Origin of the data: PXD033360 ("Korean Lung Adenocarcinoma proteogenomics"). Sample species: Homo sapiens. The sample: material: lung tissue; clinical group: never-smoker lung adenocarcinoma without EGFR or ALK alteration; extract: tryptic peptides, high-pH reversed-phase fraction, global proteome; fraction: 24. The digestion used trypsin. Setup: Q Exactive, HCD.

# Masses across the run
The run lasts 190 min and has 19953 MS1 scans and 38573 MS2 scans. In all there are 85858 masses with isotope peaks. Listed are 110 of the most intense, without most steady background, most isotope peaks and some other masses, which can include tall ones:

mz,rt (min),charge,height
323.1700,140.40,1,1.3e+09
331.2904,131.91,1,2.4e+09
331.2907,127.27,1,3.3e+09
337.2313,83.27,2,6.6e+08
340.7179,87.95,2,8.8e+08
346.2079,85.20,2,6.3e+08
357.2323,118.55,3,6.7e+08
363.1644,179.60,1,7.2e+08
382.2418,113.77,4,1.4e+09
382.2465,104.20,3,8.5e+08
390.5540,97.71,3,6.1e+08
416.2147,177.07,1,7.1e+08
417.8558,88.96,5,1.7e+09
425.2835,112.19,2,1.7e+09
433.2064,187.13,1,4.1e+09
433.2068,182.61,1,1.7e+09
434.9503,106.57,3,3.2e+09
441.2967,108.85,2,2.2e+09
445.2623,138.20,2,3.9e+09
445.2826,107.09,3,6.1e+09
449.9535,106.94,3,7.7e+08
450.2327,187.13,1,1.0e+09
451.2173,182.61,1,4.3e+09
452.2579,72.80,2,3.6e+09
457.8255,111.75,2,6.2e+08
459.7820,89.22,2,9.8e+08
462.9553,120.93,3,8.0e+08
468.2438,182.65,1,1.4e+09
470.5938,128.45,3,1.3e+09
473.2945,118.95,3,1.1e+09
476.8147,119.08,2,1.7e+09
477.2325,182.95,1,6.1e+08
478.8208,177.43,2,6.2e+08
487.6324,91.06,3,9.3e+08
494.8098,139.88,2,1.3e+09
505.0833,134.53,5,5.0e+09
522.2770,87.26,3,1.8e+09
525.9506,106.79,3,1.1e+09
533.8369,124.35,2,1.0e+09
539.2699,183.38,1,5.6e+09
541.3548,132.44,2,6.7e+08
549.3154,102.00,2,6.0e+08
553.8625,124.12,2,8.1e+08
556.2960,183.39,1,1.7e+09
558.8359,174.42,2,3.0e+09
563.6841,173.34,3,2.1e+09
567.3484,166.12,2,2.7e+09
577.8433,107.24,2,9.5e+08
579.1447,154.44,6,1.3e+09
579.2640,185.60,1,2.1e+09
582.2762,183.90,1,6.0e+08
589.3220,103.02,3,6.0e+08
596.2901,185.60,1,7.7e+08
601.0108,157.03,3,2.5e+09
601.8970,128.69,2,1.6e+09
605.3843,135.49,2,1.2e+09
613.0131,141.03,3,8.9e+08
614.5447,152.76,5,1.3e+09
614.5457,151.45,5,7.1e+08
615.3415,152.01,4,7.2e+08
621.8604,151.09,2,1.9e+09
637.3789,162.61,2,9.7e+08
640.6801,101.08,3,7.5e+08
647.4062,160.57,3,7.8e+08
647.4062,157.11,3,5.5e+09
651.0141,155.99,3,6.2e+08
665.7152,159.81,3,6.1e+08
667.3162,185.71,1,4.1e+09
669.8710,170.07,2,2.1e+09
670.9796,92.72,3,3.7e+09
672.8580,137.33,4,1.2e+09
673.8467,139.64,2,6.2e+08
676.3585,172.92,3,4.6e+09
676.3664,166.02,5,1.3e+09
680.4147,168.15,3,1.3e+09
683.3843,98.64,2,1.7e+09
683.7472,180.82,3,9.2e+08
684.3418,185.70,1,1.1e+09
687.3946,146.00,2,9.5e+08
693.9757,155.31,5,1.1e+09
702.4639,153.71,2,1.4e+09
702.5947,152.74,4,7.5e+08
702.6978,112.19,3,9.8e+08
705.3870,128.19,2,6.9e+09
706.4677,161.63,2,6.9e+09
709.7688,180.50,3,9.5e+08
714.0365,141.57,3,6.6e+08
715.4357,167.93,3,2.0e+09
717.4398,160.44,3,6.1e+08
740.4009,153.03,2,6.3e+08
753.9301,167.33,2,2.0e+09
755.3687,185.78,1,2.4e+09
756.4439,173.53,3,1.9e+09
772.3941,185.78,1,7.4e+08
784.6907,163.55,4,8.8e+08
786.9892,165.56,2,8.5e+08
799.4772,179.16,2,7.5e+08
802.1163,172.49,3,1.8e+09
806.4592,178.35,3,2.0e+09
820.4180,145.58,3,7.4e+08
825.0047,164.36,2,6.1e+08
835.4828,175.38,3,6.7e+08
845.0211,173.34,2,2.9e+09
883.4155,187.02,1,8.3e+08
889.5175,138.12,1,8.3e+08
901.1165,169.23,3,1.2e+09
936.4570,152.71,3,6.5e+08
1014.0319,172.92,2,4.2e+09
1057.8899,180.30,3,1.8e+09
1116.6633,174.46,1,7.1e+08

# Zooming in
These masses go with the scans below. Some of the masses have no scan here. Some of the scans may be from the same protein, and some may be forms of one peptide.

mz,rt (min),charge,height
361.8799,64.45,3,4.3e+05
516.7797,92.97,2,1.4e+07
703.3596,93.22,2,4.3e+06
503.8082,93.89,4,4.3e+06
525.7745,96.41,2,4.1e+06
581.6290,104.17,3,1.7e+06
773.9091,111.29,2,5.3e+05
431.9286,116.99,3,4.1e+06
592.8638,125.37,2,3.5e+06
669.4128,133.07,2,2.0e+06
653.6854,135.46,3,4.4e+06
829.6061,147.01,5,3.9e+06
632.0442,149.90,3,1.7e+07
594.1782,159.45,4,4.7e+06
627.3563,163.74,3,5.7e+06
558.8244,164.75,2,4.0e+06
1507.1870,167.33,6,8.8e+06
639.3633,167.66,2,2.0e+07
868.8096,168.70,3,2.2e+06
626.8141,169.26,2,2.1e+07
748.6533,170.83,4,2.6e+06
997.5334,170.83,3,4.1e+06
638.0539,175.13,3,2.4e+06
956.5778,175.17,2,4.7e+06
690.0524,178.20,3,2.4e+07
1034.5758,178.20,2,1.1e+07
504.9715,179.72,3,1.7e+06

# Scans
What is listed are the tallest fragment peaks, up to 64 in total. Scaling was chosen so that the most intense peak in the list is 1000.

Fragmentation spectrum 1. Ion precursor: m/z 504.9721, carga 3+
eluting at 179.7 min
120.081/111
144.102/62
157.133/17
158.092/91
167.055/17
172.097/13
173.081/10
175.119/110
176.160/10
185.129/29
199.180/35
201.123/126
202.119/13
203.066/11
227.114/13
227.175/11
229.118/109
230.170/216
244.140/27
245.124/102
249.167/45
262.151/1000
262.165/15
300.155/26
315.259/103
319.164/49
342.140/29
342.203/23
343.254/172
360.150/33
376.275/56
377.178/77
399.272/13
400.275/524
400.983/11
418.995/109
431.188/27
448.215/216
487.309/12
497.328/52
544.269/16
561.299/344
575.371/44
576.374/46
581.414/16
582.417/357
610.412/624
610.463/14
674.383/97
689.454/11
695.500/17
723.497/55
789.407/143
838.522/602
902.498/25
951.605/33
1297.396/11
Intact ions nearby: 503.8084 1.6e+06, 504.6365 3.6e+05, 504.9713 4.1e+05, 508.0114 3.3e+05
Interpretation: [TMT6plex]-LGPLLDILADSR with an M+1 precursor (prob. 0.99)
From: Mannosyl-oligosaccharide glucosidase (MOGS, Q13724)
Peak assignments: [(157.133, "int. LA-28"), (158.092, "y1-17"), (175.119, "y1"), (185.129, "int. LA"), (199.180, "int. LL-28"), (201.123, "int. LD-28"), (203.066, "int. DS"), (227.175, "int. LL"), (229.118, "int. LD"), (230.170, "tag ion"), (244.140, "y2-18"), (245.124, "y2-17"), (262.151, "y2"), (300.155, "int. LAD"), (315.259, "a1"), (342.203, "int. LLD"), (343.254, "b1"), (360.150, "y3-17"), (377.178, "y3"), (400.275, "b2"), (431.188, "y4-17"), (448.215, "y4"), (497.328, "b3"), (544.269, "y5-17"), (561.299, "y5"), (582.417, "a4"), (610.412, "b4"), (674.383, "y6"), (695.500, "a5"), (723.497, "b5"), (789.407, "y7"), (838.522, "b6"), (902.498, "y8"), (951.605, "b7")]

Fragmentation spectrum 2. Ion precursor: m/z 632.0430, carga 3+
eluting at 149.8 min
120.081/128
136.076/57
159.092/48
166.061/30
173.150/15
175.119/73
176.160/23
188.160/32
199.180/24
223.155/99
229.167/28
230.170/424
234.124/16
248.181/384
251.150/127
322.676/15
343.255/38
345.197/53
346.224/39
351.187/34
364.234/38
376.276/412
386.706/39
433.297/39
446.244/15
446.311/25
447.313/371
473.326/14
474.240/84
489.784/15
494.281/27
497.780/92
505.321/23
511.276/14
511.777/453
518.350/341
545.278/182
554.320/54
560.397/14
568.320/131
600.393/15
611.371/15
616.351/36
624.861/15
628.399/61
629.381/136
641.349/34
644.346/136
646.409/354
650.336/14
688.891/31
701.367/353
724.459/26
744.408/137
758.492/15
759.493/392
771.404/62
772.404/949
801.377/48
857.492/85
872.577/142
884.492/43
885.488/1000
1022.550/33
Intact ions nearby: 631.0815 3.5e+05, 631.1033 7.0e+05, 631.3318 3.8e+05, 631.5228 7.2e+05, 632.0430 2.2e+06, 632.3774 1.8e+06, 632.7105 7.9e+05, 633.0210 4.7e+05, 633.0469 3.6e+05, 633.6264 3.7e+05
Interpretation: [TMT6plex]-DEAVGALHLIQAAK[TMT6plex] (prob. 0.99)
From: Bifunctional UDP-N-acetylglucosamine 2-epimerase/N-acetylmannosamine kinase (GNE, Q9Y223)
Peak assignments: [(223.155, "int. LH-28"), (230.170, "tag ion"), (251.150, "int. LH"), (345.197, "b1"), (364.234, "int. LHL"), (376.276, "y1"), (446.244, "a2"), (447.313, "y2"), (474.240, "b2"), (505.321, "y7(2+)"), (511.777, "b8(2+)"), (518.350, "y3"), (545.278, "b3"), (568.320, "b9(2+)"), (616.351, "a4"), (624.861, "b10(2+)"), (628.399, "y4-18"), (629.381, "y4-17"), (644.346, "b4"), (646.409, "y4"), (688.891, "b11(2+)"), (701.367, "b5"), (744.408, "a6"), (759.493, "y5"), (772.404, "b6"), (857.492, "a7"), (872.577, "y6"), (885.488, "b7"), (1022.550, "b8")]

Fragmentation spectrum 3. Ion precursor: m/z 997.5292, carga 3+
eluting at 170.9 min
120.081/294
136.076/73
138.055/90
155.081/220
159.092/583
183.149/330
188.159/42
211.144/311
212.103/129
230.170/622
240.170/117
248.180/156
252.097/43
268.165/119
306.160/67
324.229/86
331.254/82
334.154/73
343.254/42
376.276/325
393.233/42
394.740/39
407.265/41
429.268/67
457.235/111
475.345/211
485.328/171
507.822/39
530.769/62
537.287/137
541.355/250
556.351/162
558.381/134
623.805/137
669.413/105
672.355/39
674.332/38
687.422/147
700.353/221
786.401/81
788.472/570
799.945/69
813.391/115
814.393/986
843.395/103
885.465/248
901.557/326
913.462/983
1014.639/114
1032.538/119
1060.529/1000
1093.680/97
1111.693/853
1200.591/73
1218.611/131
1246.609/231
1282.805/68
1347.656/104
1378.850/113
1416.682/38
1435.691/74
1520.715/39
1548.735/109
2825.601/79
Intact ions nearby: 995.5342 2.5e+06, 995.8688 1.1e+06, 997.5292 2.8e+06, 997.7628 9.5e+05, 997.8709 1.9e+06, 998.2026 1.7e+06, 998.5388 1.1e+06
Interpretation: [TMT6plex]-YGSYNVFWTSNPGLPLLTEM[Oxidation]VK[TMT6plex] (prob. 0.99)
From: Mannosyl-oligosaccharide glucosidase (MOGS, Q13724)
Peak assignments: [(120.081, "F immonium"), (136.076, "Y immonium"), (155.081, "int. PG"), (159.092, "W immonium"), (183.149, "int. LP-28"), (211.144, "int. LP"), (212.103, "int. NP"), (230.170, "tag ion"), (268.165, "int. PGL"), (306.160, "int. FW-28"), (324.229, "int. LPL"), (334.154, "int. FW"), (376.276, "y1"), (393.233, "b1"), (475.345, "y2"), (537.287, "b3"), (558.381, "y3-64"), (672.355, "a4"), (687.422, "y4-64"), (700.353, "b4"), (786.401, "a5"), (788.472, "y5-64"), (814.393, "b5"), (885.465, "a6"), (901.557, "y6-64"), (913.462, "b6"), (1014.639, "y7-64"), (1032.538, "a7"), (1060.529, "b7"), (1111.693, "y8-64"), (1218.611, "a8"), (1246.609, "b8"), (1347.656, "b9"), (1378.850, "y11-64"), (1416.682, "b10-18"), (1548.735, "b11")]

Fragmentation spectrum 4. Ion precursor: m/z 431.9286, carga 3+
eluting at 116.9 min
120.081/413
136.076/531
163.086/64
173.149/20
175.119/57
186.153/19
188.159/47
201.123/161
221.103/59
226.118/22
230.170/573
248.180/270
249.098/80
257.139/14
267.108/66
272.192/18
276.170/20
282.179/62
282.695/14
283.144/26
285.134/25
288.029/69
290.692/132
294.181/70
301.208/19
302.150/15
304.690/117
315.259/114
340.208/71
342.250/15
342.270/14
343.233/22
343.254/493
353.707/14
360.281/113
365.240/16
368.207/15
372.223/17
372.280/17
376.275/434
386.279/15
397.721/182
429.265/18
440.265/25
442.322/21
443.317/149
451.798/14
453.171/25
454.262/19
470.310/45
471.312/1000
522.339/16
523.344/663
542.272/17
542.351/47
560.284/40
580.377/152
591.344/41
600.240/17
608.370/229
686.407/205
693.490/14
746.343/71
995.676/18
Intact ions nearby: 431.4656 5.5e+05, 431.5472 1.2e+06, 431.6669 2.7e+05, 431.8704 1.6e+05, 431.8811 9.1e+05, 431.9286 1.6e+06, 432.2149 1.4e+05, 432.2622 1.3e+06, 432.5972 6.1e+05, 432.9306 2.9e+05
Interpretation: [TMT6plex]-AGLHYFK[TMT6plex] (prob. 0.60)
From: Protein FAM135A (FAM135A, Q9P2D6), if the peptide is right
Peak assignments: [(120.081, "F immonium"), (136.076, "Y immonium"), (230.170, "tag ion"), (301.208, "b1"), (304.690, "b4(2+)"), (376.275, "y1"), (443.317, "a3"), (471.312, "b3"), (523.344, "y2"), (580.377, "a4"), (608.370, "b4"), (686.407, "y3")]

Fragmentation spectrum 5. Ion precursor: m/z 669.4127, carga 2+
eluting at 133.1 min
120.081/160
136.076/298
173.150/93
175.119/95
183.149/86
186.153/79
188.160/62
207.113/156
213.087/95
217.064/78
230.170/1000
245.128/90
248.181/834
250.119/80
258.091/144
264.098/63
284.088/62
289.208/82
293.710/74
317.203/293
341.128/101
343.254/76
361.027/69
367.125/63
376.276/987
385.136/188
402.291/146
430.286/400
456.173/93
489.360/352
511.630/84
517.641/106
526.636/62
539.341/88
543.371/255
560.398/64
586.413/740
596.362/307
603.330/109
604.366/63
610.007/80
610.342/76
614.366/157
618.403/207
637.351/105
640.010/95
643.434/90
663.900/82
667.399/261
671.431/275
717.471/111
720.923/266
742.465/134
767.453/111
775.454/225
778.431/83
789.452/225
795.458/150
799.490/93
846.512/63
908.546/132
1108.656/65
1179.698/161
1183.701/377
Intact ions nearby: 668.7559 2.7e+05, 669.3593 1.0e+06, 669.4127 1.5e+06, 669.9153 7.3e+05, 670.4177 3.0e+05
Interpretation: [TMT6plex]-SLLQAGYK[TMT6plex] (prob. 0.99)
From: Prothrombin (F2, P00734)
Peak assignments: [(136.076, "Y immonium"), (230.170, "tag ion"), (289.208, "a1"), (317.203, "b1"), (376.276, "y1"), (402.291, "a2"), (430.286, "b2"), (539.341, "y2"), (543.371, "b3"), (596.362, "y3"), (643.434, "a4"), (667.399, "y4"), (671.431, "b4"), (742.465, "b5"), (778.431, "y5-17"), (795.458, "y5"), (799.490, "b6"), (908.546, "y6")]

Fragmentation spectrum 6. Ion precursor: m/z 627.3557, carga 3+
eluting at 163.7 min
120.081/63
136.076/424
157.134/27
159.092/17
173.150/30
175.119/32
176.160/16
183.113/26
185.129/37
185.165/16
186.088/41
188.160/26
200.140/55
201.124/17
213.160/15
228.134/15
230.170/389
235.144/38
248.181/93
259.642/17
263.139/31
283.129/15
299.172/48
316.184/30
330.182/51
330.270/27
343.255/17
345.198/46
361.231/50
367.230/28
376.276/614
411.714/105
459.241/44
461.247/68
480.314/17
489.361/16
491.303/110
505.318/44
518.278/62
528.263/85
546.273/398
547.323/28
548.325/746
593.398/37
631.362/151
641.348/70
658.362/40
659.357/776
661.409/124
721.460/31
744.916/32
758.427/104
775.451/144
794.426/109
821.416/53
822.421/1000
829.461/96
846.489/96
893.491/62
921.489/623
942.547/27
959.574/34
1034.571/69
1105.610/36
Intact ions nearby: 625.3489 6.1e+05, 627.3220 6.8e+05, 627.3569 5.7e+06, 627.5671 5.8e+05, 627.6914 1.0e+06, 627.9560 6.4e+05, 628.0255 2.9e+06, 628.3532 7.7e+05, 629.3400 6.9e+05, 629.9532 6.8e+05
Interpretation: [TMT6plex]-DNSIYVLANLGDK[TMT6plex] (prob. 0.99)
From: Pantetheine hydrolase VNN2 (VNN2, O95498)
Peak assignments: [(136.076, "Y immonium"), (157.134, "int. LA-28"), (183.113, "int. SI-18"), (185.129, "int. LA"), (185.165, "int. VL-28"), (186.088, "int. AN"), (200.140, "int. NL-28"), (201.124, "int. SI"), (213.160, "int. VL"), (228.134, "int. NL"), (230.170, "tag ion"), (235.144, "int. YV-28"), (263.139, "int. YV"), (299.172, "int. LAN"), (345.198, "b1"), (376.276, "y1"), (459.241, "b2"), (491.303, "y2"), (518.278, "a3"), (528.263, "b3-18"), (546.273, "b3"), (548.325, "y3"), (631.362, "a4"), (641.348, "b4-18"), (659.357, "b4"), (661.409, "y4"), (758.427, "y5-17"), (775.451, "y5"), (794.426, "a5"), (822.421, "b5"), (829.461, "y6-17"), (846.489, "y6"), (893.491, "a6"), (921.489, "b6"), (942.547, "y7-17"), (959.574, "y7"), (1034.571, "b7"), (1105.610, "b8")]

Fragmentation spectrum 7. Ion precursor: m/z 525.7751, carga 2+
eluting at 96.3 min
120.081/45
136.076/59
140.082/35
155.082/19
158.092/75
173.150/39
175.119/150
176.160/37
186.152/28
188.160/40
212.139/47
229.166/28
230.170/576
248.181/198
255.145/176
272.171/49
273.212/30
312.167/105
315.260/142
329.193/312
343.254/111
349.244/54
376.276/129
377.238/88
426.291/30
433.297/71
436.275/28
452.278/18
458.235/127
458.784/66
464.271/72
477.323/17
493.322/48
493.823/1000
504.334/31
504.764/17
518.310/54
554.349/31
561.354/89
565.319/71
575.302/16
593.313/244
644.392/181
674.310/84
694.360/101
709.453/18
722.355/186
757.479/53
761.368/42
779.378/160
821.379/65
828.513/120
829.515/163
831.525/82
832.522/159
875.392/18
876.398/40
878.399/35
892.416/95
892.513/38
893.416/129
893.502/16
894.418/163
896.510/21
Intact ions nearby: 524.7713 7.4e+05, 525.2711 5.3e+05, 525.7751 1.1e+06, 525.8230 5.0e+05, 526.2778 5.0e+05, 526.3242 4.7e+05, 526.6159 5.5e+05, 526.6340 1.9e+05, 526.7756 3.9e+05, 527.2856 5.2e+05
Interpretation: [TMT6plex]-FSEEGPR (prob. 0.99)
From: Rab11 family-interacting protein 5 (RAB11FIP5, Q9BXF6)
Peak assignments: [(120.081, "F immonium"), (158.092, "y1-17"), (175.119, "y1"), (230.170, "tag ion"), (255.145, "y2-17"), (272.171, "y2"), (312.167, "y3-17"), (329.193, "y3"), (349.244, "a1"), (377.238, "b1"), (436.275, "a2"), (458.235, "y4"), (464.271, "b2"), (565.319, "a3"), (575.302, "b3-18"), (593.313, "b3"), (674.310, "y6"), (694.360, "a4"), (722.355, "b4"), (761.368, "b5-18"), (779.378, "b5")]

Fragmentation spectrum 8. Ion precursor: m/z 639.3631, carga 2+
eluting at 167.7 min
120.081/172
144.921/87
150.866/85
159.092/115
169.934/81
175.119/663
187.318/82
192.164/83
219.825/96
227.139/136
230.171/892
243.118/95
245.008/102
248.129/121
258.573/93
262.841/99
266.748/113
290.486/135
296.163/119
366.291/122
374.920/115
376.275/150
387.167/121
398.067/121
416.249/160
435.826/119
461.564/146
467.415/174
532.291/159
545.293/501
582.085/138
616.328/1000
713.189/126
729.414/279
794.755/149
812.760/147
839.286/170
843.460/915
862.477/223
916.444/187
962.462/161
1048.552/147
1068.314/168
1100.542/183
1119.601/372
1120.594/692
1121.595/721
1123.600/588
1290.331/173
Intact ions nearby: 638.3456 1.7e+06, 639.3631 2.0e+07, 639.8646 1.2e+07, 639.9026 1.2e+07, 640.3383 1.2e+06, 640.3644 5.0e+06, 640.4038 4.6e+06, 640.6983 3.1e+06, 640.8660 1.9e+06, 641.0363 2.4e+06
Interpretation: [TMT6plex]-WEAINIFR (prob. 0.80)
From: Prolyl endopeptidase FAP (FAP, Q12884), if the peptide is right
Peak assignments: [(120.081, "F immonium"), (159.092, "W immonium"), (175.119, "y1"), (230.171, "tag ion"), (416.249, "b1"), (532.291, "y4-17"), (545.293, "b2"), (616.328, "b3"), (729.414, "b4"), (843.460, "b5"), (862.477, "y7")]

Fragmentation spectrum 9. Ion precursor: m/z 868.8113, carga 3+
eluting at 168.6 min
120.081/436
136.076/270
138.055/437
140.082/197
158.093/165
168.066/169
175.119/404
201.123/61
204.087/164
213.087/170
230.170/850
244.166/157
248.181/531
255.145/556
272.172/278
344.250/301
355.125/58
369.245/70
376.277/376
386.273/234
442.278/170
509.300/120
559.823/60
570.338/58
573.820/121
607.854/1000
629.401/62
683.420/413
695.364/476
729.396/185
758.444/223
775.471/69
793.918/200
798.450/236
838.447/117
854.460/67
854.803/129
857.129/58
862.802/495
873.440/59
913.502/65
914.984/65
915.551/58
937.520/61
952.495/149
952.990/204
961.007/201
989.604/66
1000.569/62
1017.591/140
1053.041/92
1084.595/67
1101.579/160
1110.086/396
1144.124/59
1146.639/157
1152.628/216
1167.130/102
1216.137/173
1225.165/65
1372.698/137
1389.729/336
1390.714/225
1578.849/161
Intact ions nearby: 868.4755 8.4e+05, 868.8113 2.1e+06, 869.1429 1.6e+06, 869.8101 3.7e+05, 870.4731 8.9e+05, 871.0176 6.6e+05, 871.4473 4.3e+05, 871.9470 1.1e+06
Interpretation: [TMT6plex]-RLFELEEQDLFRDIQGLPR with an M+1 precursor (prob. 0.99)
From: EH domain-containing protein 2 (EHD2, Q9NZN4)
Peak assignments: [(120.081, "F immonium"), (158.093, "y1-17"), (175.119, "y1"), (230.170, "tag ion"), (255.145, "y2-17"), (272.172, "y2"), (386.273, "b1"), (442.278, "y4"), (509.300, "b6(2+)"), (570.338, "y5"), (573.820, "b7(2+)"), (607.854, "y10(2+)"), (629.401, "b3-17"), (683.420, "y6"), (695.364, "b9(2+)"), (729.396, "y12(2+)"), (758.444, "b4-17"), (775.471, "b4"), (793.918, "y13(2+)"), (798.450, "y7"), (862.802, "precursor-17(3+)"), (914.984, "y15(2+)"), (937.520, "y8-17"), (952.495, "b13-17(2+)"), (952.990, "b13-17(2+) isotope"), (961.007, "b13(2+)"), (989.604, "a6"), (1000.569, "b6-17"), (1017.591, "b6"), (1053.041, "y17(2+)"), (1084.595, "y9-17"), (1101.579, "b16-17(2+)"), (1110.086, "b16(2+)"), (1146.639, "b7"), (1372.698, "b9-17"), (1389.729, "b9")]

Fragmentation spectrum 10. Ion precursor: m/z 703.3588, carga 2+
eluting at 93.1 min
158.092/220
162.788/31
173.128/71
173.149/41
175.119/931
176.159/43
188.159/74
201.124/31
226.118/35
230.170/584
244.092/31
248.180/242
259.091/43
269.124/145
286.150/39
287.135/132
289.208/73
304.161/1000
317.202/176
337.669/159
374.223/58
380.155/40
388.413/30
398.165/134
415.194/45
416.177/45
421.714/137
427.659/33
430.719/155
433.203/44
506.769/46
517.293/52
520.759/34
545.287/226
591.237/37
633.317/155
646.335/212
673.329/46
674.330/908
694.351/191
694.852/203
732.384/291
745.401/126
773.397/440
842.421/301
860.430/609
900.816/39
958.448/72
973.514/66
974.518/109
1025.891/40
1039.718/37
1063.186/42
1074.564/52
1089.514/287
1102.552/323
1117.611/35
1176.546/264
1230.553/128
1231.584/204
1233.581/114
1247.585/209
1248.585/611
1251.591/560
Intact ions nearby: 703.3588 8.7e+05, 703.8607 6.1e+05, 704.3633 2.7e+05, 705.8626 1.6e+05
Interpretation: [TMT6plex]-SGGNEVSIEER (prob. 0.99)
From: WD repeat-containing protein 43 (WDR43, Q15061)
Peak assignments: [(158.092, "y1-17"), (173.128, "int. SI-28"), (175.119, "y1"), (201.124, "int. SI"), (230.170, "tag ion"), (244.092, "int. NE"), (259.091, "int. EE"), (286.150, "y2-18"), (287.135, "y2-17"), (289.208, "a1"), (304.161, "y2"), (317.202, "b1"), (374.223, "b2"), (415.194, "y3-18"), (416.177, "y3-17"), (433.203, "y3"), (517.293, "a4"), (545.287, "b4"), (633.317, "y5"), (646.335, "a5"), (674.330, "b5"), (694.351, "precursor-18(2+)"), (694.852, "precursor-17(2+)"), (732.384, "y6"), (745.401, "a6"), (773.397, "b6"), (842.421, "b7-18"), (860.430, "b7"), (958.448, "y8-17"), (973.514, "b8"), (1074.564, "a9"), (1089.514, "y10"), (1102.552, "b9")]

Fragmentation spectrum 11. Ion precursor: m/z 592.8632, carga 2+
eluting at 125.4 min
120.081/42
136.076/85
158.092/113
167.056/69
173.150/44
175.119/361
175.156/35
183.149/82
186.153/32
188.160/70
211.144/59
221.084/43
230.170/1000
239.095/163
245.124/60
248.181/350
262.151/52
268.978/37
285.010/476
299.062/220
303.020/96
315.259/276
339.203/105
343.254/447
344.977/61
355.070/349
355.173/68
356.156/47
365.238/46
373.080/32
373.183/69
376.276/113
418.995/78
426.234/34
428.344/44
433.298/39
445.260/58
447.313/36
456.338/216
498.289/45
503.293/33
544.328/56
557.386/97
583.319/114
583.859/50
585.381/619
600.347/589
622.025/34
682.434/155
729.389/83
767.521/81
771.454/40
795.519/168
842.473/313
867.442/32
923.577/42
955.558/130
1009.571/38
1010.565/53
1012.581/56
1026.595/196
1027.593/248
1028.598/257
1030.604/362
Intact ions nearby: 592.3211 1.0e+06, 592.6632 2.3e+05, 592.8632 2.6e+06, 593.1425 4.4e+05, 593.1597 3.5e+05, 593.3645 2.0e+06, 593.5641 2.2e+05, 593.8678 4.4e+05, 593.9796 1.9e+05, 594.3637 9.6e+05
Interpretation: [TMT6plex]-IIEPIQSR (prob. 0.99)
From: Replication factor C subunit 2 (RFC2, P35250)
Peak assignments: [(158.092, "y1-17"), (175.119, "y1"), (183.149, "int. PI-28"), (211.144, "int. PI"), (230.170, "tag ion"), (245.124, "y2-17"), (262.151, "y2"), (315.259, "a1"), (339.203, "int. PIQ"), (343.254, "b1"), (373.183, "y3-17"), (426.234, "int. PIQS"), (428.344, "a2"), (456.338, "b2"), (503.293, "y4"), (557.386, "a3"), (583.319, "y5-17"), (583.859, "precursor-18(2+)"), (585.381, "b3"), (600.347, "y5"), (682.434, "b4"), (729.389, "y6"), (767.521, "a5"), (795.519, "b5"), (842.473, "y7"), (923.577, "b6")]

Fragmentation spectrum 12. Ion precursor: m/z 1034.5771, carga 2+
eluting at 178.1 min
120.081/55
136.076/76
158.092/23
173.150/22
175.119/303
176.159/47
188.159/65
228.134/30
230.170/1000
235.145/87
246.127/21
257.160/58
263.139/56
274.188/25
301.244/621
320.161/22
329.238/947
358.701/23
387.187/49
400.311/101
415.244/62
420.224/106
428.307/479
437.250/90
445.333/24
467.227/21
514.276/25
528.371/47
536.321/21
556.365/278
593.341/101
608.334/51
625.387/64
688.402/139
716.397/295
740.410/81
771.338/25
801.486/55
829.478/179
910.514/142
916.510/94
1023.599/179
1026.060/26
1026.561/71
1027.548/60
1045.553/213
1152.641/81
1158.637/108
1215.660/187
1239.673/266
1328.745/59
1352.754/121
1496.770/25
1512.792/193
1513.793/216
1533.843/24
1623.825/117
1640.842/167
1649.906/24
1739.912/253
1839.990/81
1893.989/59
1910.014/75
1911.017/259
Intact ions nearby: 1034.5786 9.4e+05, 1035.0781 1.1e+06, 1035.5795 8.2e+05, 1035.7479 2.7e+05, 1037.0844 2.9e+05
Interpretation: [TMT6plex]-VVQC[Carbamidomethyl]ISELGIFGVYVR (prob. 0.99)
From: Glutathione synthetase (GSS, P48637)
Peak assignments: [(120.081, "F immonium"), (136.076, "Y immonium"), (158.092, "y1-17"), (175.119, "y1"), (228.134, "int. VQ"), (230.170, "tag ion"), (235.145, "int. VY-28"), (257.160, "y2-17"), (263.139, "int. VY"), (274.188, "y2"), (301.244, "a1"), (320.161, "int. GVY"), (329.238, "b1"), (387.187, "int. SELG"), (400.311, "a2"), (420.224, "y3-17"), (428.307, "b2"), (437.250, "y3"), (467.227, "int. FGVY"), (528.371, "a3"), (536.321, "y4"), (556.365, "b3"), (593.341, "y5"), (688.402, "a4"), (716.397, "b4"), (740.410, "y6"), (801.486, "a5"), (829.478, "b5"), (910.514, "y8"), (916.510, "b6"), (1023.599, "y9"), (1026.060, "precursor-17(2+)"), (1027.548, "b7-18"), (1045.553, "b7"), (1152.641, "y10"), (1158.637, "b8"), (1215.660, "b9"), (1239.673, "y11"), (1328.745, "b10"), (1352.754, "y12"), (1512.792, "y13"), (1513.793, "y13 isotope"), (1623.825, "y14-17"), (1640.842, "y14"), (1739.912, "y15")]

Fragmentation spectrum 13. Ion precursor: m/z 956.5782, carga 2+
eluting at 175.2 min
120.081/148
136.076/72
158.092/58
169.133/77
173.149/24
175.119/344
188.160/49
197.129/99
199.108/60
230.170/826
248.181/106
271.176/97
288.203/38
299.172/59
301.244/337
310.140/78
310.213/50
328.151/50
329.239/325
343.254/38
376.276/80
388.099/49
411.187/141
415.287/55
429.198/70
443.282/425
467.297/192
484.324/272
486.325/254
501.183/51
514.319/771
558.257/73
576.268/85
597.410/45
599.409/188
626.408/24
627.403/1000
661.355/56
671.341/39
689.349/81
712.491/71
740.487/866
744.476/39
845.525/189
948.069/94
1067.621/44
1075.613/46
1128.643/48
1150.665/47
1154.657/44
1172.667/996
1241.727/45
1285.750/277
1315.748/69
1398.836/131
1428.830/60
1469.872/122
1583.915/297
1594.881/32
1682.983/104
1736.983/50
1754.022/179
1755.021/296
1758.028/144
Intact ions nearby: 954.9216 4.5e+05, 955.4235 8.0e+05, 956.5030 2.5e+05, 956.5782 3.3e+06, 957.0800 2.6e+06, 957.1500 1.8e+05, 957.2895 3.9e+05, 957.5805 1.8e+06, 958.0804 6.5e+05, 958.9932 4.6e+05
Interpretation: [TMT6plex]-VNALLPTETFIPVIR (prob. 0.99)
From: HEAT repeat-containing protein 1 (HEATR1, Q9H583)
Peak assignments: [(120.081, "F immonium"), (158.092, "y1-17"), (169.133, "int. PV-28"), (175.119, "y1"), (197.129, "int. PV"), (199.108, "int. PT"), (230.170, "tag ion"), (271.176, "y2-17"), (288.203, "y2"), (299.172, "int. NAL"), (301.244, "a1"), (310.140, "int. PTE-18"), (310.213, "int. IPV"), (328.151, "int. PTE"), (329.239, "b1"), (415.287, "a2"), (429.198, "int. PTET"), (443.282, "b2"), (467.297, "y4-17"), (484.324, "y4"), (486.325, "a3"), (514.319, "b3"), (576.268, "int. PTETF"), (597.410, "y5"), (599.409, "a4"), (627.403, "b4"), (689.349, "int. PTETFI"), (712.491, "a5"), (740.487, "b5"), (744.476, "y6"), (845.525, "y7"), (948.069, "precursor-17(2+)"), (1067.621, "b8"), (1075.613, "y9"), (1150.665, "b9-18"), (1154.657, "y10-18"), (1172.667, "y10"), (1285.750, "y11"), (1315.748, "b10"), (1398.836, "y12"), (1428.830, "b11"), (1469.872, "y13"), (1583.915, "y14")]

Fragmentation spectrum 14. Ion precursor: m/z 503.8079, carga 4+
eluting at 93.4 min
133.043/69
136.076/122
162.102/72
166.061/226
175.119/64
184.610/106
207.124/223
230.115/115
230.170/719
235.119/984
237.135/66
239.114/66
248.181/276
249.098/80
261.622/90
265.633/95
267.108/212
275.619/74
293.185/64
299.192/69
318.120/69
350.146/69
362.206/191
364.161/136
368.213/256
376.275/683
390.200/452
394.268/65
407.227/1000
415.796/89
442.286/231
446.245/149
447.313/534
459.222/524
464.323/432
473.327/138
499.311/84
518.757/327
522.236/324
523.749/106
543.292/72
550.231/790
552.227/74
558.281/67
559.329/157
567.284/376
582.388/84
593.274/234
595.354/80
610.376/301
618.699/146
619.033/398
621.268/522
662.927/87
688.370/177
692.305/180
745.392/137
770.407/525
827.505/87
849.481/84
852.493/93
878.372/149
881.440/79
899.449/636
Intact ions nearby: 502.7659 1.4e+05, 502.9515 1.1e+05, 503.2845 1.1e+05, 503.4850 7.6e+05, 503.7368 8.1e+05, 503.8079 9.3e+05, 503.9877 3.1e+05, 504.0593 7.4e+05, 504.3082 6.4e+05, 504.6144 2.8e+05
Interpretation: [TMT6plex]-ESLEGSPRPPK[TMT6plex]K[TMT6plex] (prob. 0.99)
From: Adipocyte enhancer-binding protein 1 (AEBP1, Q8IUX7)
Peak assignments: [(230.170, "tag ion"), (376.275, "y1"), (394.268, "y6(3+)"), (415.796, "y3(2+)"), (442.286, "y8(3+)"), (446.245, "b2"), (464.323, "y4(2+)"), (543.292, "b8(2+)"), (559.329, "b3"), (582.388, "y6-17(2+)"), (662.927, "y8(2+)"), (688.370, "b4"), (745.392, "b5"), (827.505, "y11(2+)")]

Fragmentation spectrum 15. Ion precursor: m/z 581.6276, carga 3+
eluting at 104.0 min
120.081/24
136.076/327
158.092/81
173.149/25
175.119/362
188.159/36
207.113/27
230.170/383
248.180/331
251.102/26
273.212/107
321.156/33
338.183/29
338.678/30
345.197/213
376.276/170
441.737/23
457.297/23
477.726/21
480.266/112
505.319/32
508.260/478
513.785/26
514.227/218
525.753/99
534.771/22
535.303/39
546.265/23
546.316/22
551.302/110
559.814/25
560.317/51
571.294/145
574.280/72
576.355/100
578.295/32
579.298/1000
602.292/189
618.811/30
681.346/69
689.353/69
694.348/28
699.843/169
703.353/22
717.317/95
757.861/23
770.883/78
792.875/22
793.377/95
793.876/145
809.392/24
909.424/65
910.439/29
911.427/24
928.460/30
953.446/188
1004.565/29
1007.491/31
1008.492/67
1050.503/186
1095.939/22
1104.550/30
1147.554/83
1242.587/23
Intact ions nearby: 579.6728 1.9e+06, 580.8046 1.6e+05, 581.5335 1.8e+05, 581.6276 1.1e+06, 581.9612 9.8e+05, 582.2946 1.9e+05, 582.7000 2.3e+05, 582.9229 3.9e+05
Interpretation: [TMT6plex]-DYAPPPRDYTYR (prob. 0.99)
From: RNA binding motif protein, X-linked-like-1 (RBMXL1, Q96E39) (or a close relative)
Peak assignments: [(136.076, "Y immonium"), (158.092, "y1-17"), (175.119, "y1"), (230.170, "tag ion"), (321.156, "y2-17"), (338.183, "y2"), (345.197, "b1"), (480.266, "a2"), (508.260, "b2"), (513.785, "b7(2+)"), (525.753, "y8-17(2+)"), (551.302, "a3"), (571.294, "b8(2+)"), (574.280, "y9-17(2+)"), (579.298, "b3"), (602.292, "y4"), (694.348, "b10-18(2+)"), (699.843, "y11(2+)"), (703.353, "b10(2+)"), (717.317, "y5"), (953.446, "y7-17"), (1050.503, "y8-17"), (1147.554, "y9-17")]

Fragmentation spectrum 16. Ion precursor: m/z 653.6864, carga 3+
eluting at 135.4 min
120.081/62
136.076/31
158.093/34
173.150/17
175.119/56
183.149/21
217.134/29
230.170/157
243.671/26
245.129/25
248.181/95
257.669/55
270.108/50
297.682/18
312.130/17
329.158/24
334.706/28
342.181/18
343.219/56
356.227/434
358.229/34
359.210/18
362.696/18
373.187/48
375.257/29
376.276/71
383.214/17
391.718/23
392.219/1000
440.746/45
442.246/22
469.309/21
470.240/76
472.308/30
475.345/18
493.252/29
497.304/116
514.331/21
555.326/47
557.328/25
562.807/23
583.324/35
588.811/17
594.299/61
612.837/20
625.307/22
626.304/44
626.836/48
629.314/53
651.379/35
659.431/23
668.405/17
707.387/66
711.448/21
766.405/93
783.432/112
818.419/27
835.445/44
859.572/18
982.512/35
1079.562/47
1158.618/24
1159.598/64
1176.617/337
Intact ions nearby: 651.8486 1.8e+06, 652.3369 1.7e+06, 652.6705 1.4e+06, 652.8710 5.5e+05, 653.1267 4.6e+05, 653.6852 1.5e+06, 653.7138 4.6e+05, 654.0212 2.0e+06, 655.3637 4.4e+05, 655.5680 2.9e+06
Interpretation: [TMT6plex]-QRPGDPPFQITFNGR (prob. 0.99)
From: Prolyl endopeptidase FAP (FAP, Q12884)
Peak assignments: [(120.081, "F immonium"), (158.093, "y1-17"), (175.119, "y1"), (217.134, "int. PF-28"), (230.170, "tag ion"), (245.129, "int. PF"), (257.669, "b2(2+)"), (270.108, "int. PGD"), (297.682, "b3-17(2+)"), (329.158, "y3-17"), (334.706, "b4(2+)"), (342.181, "int. PPF"), (358.229, "b1"), (373.187, "int. PFQ"), (383.214, "b5-18(2+)"), (392.219, "b5(2+)"), (440.746, "b6(2+)"), (470.240, "int. PPFQ"), (493.252, "y4"), (497.304, "b2-17"), (514.331, "b2"), (562.807, "b8(2+)"), (583.324, "int. PPFQI"), (588.811, "y10(2+)"), (594.299, "y5"), (626.836, "b9(2+)"), (651.379, "b4-17"), (668.405, "b4"), (707.387, "y6"), (766.405, "b5-17"), (783.432, "b5"), (818.419, "y7-17"), (835.445, "y7"), (982.512, "y8"), (1079.562, "y9"), (1159.598, "y10-17"), (1176.617, "y10")]

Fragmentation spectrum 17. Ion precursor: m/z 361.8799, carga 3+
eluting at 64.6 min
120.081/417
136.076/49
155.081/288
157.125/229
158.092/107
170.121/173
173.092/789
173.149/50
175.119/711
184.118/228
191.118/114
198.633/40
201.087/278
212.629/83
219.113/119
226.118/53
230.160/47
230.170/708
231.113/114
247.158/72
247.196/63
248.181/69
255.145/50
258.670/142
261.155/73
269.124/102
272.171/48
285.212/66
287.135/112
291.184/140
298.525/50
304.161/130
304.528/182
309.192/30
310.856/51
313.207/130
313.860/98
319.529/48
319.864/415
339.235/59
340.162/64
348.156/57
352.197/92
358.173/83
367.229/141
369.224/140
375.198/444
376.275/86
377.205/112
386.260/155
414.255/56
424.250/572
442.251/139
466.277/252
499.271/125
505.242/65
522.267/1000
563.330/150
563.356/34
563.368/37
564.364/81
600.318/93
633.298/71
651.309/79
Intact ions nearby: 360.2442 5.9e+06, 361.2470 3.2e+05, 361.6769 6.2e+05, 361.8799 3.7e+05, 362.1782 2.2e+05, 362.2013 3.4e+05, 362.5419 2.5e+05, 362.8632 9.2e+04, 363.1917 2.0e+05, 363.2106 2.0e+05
Interpretation: [TMT6plex]-HGPPPPPR (prob. 0.99)
From: RNA binding motif protein, X-linked-like-1 (RBMXL1, Q96E39)
Peak assignments: [(158.092, "y1-17"), (175.119, "y1"), (184.118, "b1(2+)"), (212.629, "b2(2+)"), (230.170, "tag ion"), (255.145, "y2-17"), (261.155, "b3(2+)"), (272.171, "y2"), (339.235, "a1"), (352.197, "y3-17"), (367.229, "b1"), (369.224, "y3"), (424.250, "b2"), (466.277, "y4"), (563.330, "y5")]

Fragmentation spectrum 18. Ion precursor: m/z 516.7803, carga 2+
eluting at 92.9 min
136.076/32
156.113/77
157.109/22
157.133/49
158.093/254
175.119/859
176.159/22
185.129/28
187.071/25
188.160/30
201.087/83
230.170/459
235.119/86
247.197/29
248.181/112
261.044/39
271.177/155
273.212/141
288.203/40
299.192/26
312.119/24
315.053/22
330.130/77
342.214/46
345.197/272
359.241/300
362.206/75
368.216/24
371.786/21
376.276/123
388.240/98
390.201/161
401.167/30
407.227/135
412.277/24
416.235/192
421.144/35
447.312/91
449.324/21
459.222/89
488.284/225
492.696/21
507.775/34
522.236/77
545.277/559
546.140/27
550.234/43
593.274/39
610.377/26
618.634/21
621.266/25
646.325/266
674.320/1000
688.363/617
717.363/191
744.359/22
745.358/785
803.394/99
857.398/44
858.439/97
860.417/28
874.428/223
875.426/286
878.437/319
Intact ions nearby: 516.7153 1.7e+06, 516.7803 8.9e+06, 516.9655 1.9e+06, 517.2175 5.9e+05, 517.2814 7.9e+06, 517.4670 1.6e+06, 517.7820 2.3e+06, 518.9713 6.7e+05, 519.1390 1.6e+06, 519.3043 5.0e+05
Interpretation: [TMT6plex]-DAEEALR (prob. 0.99)
From: Torsin-1A-interacting protein 1 (TOR1AIP1, Q5JTV8)
Peak assignments: [(157.109, "y1-18"), (157.133, "int. AL-28"), (158.093, "y1-17"), (175.119, "y1"), (185.129, "int. AL"), (201.087, "int. AE"), (230.170, "tag ion"), (271.177, "y2-17"), (288.203, "y2"), (312.119, "int. AEE-18"), (330.130, "int. AEE"), (342.214, "y3-17"), (345.197, "b1"), (359.241, "y3"), (388.240, "a2"), (401.167, "int. AEEA"), (416.235, "b2"), (488.284, "y4"), (507.775, "precursor-18(2+)"), (545.277, "b3"), (646.325, "a4"), (674.320, "b4"), (688.363, "y6"), (717.363, "a5"), (745.358, "b5"), (858.439, "b6")]

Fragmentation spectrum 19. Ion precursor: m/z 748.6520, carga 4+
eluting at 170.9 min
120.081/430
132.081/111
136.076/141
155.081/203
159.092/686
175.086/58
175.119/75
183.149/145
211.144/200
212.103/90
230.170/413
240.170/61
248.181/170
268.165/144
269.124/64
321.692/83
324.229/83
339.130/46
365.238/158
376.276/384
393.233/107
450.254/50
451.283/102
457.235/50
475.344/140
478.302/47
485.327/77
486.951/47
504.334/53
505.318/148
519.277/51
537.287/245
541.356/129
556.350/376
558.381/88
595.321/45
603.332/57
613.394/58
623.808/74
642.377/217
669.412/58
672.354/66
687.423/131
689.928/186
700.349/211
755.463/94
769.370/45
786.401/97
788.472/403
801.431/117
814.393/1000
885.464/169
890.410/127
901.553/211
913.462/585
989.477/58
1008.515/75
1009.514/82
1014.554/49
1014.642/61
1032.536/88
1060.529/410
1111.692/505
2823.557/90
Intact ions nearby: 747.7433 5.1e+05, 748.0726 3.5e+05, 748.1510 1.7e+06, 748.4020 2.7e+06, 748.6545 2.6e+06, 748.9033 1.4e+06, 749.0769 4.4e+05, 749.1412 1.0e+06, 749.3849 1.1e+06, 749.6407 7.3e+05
Interpretation: [TMT6plex]-YGSYNVFWTSNPGLPLLTEM[Oxidation]VK[TMT6plex] with an M+1 precursor (prob. 0.45); else [TMT6plex]-YGSYNVFWTSNP[Oxidation]GLPLLTEMVK[TMT6plex] with an M+1 precursor (prob. 0.40)
Positional isomers that this scan does not fully resolve.
From: Mannosyl-oligosaccharide glucosidase (MOGS, Q13724)
Peak assignments under the best match: [(120.081, "F immonium"), (136.076, "Y immonium"), (155.081, "int. PG"), (159.092, "W immonium"), (183.149, "int. LP-28"), (211.144, "int. LP"), (212.103, "int. NP"), (230.170, "tag ion"), (268.165, "int. PGL"), (269.124, "int. NPG"), (324.229, "int. LPL"), (365.238, "a1"), (376.276, "y1"), (393.233, "b1"), (450.254, "b2"), (475.344, "y2"), (478.302, "int. PGLPL"), (519.277, "b3-18"), (537.287, "b3"), (558.381, "y3-64"), (672.354, "a4"), (687.423, "y4-64"), (700.349, "b4"), (786.401, "a5"), (788.472, "y5-64"), (814.393, "b5"), (885.464, "a6"), (901.553, "y6-64"), (913.462, "b6"), (1014.642, "y7-64"), (1032.536, "a7"), (1060.529, "b7"), (1111.692, "y8-64")]

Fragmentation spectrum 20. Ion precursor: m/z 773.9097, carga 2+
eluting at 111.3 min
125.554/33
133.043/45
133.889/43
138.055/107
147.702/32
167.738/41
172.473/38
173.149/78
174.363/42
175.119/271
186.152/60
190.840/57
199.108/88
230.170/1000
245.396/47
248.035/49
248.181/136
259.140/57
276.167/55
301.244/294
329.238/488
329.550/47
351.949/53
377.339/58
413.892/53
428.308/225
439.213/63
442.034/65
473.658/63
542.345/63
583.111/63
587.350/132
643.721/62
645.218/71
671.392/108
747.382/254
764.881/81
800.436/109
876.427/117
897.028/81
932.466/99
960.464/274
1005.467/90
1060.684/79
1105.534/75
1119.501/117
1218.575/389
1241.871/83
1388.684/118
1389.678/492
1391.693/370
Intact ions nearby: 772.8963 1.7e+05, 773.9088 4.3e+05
Interpretation: [TMT6plex]-VVNEEC[Carbamidomethyl]PTITR (prob. 0.99)
From: Adipocyte enhancer-binding protein 1 (AEBP1, Q8IUX7)
Peak assignments: [(133.043, "C(cam) immonium"), (175.119, "y1"), (199.108, "int. PT"), (230.170, "tag ion"), (259.140, "y2-17"), (276.167, "y2"), (301.244, "a1"), (329.238, "b1"), (428.308, "b2"), (542.345, "b3"), (587.350, "y5"), (671.392, "b4"), (747.382, "y6"), (800.436, "b5"), (876.427, "y7"), (932.466, "a6"), (960.464, "b6"), (1005.467, "y8"), (1119.501, "y9"), (1218.575, "y10")]

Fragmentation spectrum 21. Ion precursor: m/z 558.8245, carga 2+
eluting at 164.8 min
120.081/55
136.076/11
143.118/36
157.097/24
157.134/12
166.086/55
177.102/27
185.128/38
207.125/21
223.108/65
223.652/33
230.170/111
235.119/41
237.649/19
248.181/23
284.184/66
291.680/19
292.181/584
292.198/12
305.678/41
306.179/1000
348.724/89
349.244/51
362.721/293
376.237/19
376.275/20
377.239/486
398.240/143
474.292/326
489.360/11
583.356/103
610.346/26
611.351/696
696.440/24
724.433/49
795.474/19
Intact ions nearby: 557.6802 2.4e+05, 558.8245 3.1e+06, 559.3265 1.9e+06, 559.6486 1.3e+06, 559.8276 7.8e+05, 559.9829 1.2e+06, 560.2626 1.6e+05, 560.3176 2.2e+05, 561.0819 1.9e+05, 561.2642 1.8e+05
Interpretation: [TMT6plex]-FPHLAVGF (prob. 0.99)
From: Blood group Rh(D) polypeptide (RHD, Q02161) (or a close relative)
Peak assignments: [(120.081, "F immonium"), (157.097, "int. VG"), (157.134, "int. LA-28"), (166.086, "y1"), (185.128, "int. LA"), (207.125, "int. PH-28"), (223.108, "y2"), (230.170, "tag ion"), (235.119, "int. PH"), (349.244, "a1"), (362.721, "b4(2+)"), (377.239, "b1"), (398.240, "b5(2+)"), (474.292, "b2"), (583.356, "a3"), (611.351, "b3"), (696.440, "a4"), (724.433, "b4"), (795.474, "b5")]

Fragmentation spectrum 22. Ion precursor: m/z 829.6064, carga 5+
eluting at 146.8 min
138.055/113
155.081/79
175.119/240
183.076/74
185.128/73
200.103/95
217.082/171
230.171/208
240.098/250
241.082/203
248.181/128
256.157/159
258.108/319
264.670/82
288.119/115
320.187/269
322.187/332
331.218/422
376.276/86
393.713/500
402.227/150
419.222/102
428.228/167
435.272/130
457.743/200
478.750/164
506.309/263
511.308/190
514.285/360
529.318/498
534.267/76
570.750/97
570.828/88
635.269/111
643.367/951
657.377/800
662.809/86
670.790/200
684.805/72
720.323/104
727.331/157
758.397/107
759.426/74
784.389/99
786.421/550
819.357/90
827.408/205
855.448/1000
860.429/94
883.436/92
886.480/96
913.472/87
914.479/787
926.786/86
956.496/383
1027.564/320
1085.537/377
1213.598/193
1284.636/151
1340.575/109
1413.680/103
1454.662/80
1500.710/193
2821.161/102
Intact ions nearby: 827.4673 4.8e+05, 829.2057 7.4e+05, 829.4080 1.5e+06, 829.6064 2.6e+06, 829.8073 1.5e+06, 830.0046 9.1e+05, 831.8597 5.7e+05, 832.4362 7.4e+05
Interpretation: [TMT6plex]-TPTQEQLLAAAM[Oxidation]AAARGEDEDEVSEAQETPDHAIFR with an M+1 precursor (prob. 0.90)
From: Adipocyte enhancer-binding protein 1 (AEBP1, Q8IUX7)
Peak assignments: [(175.119, "y1"), (185.128, "int. LA"), (200.103, "int. AQ"), (217.082, "int. SE"), (230.171, "tag ion"), (240.098, "int. QE-18"), (258.108, "int. QE"), (288.119, "int. SEA"), (322.187, "y2"), (331.218, "b1"), (419.222, "y7-18(2+)"), (428.228, "y7(2+)"), (435.272, "y3"), (478.750, "y8(2+)"), (506.309, "y4"), (511.308, "b3-18"), (529.318, "b3"), (534.267, "y9-18(2+)"), (643.367, "y5"), (657.377, "b4"), (758.397, "y6"), (786.421, "b5"), (855.448, "y7"), (886.480, "a6"), (914.479, "b6"), (956.496, "y8"), (1027.564, "b7"), (1085.537, "y9"), (1213.598, "y10"), (1284.636, "y11"), (1413.680, "y12"), (1500.710, "y13")]

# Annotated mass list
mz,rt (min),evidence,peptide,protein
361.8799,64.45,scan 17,[TMT6plex]-HGPPPPPR,RBMXL1
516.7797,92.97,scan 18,[TMT6plex]-DAEEALR,TOR1AIP1
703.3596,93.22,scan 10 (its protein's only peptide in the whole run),[TMT6plex]-SGGNEVSIEER,WDR43 (rests on one peptide)
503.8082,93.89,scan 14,[TMT6plex]-ESLEGSPRPPK[TMT6plex]K[TMT6plex],AEBP1
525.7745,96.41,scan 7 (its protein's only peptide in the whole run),[TMT6plex]-FSEEGPR,RAB11FIP5 (rests on one peptide)
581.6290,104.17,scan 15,[TMT6plex]-DYAPPPRDYTYR,RBMXL1 (or a close relative)
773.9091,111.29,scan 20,[TMT6plex]-VVNEEC[Carbamidomethyl]PTITR,AEBP1
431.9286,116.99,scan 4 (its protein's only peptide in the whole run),[TMT6plex]-AGLHYFK[TMT6plex] (uncertain),"FAM135A, if the peptide is right (rests on one peptide)"
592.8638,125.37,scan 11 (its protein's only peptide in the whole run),[TMT6plex]-IIEPIQSR,RFC2 (rests on one peptide)
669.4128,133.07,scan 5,[TMT6plex]-SLLQAGYK[TMT6plex],F2
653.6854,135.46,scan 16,[TMT6plex]-QRPGDPPFQITFNGR,FAP
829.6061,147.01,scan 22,[TMT6plex]-TPTQEQLLAAAM[Oxidation]AAARGEDEDEVSEAQETPDHAIFR with an M+1 precursor,AEBP1
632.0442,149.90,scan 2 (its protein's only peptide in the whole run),[TMT6plex]-DEAVGALHLIQAAK[TMT6plex],GNE (rests on one peptide)
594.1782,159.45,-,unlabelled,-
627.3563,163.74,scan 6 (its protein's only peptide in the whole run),[TMT6plex]-DNSIYVLANLGDK[TMT6plex],VNN2 (rests on one peptide)
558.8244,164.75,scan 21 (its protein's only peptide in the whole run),[TMT6plex]-FPHLAVGF,RHD (or a close relative) (rests on one peptide)
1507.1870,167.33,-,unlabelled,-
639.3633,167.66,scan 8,[TMT6plex]-WEAINIFR (uncertain),"FAP, if the peptide is right"
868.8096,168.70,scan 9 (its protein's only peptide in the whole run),[TMT6plex]-RLFELEEQDLFRDIQGLPR with an M+1 precursor,EHD2 (rests on one peptide)
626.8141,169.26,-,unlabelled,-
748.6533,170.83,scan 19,[TMT6plex]-YGSYNVFWTSNPGLPLLTEM[Oxidation]VK[TMT6plex] with an M+1 precursor (site uncertain),MOGS
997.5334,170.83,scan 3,[TMT6plex]-YGSYNVFWTSNPGLPLLTEM[Oxidation]VK[TMT6plex],MOGS
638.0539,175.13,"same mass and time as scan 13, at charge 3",[TMT6plex]-VNALLPTETFIPVIR,HEATR1
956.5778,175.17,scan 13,[TMT6plex]-VNALLPTETFIPVIR,HEATR1
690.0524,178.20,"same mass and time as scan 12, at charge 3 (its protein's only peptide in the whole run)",[TMT6plex]-VVQC[Carbamidomethyl]ISELGIFGVYVR,GSS (rests on one peptide)
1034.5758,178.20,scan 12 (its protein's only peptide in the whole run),[TMT6plex]-VVQC[Carbamidomethyl]ISELGIFGVYVR,GSS (rests on one peptide)
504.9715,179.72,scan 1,[TMT6plex]-LGPLLDILADSR with an M+1 precursor,MOGS

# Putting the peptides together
- Scans 1, 3 and 19: 2 peptides of Mannosyl-oligosaccharide glucosidase (MOGS, Q13724). These scans cover residues 257-278 and 709-720 of its 837 residues.
- Scans 14, 20 and 22: 3 peptides of Adipocyte enhancer-binding protein 1 (AEBP1, Q8IUX7). These scans cover residues 108-119, 576-586 and 778-813 of its 1158 residues.
- Scans 15 and 17: 2 peptides of RNA binding motif protein, X-linked-like-1 (RBMXL1, Q96E39). These scans cover residues 94-101 and 233-244 of its 390 residues. 1 of the peptides could also come from a close relative.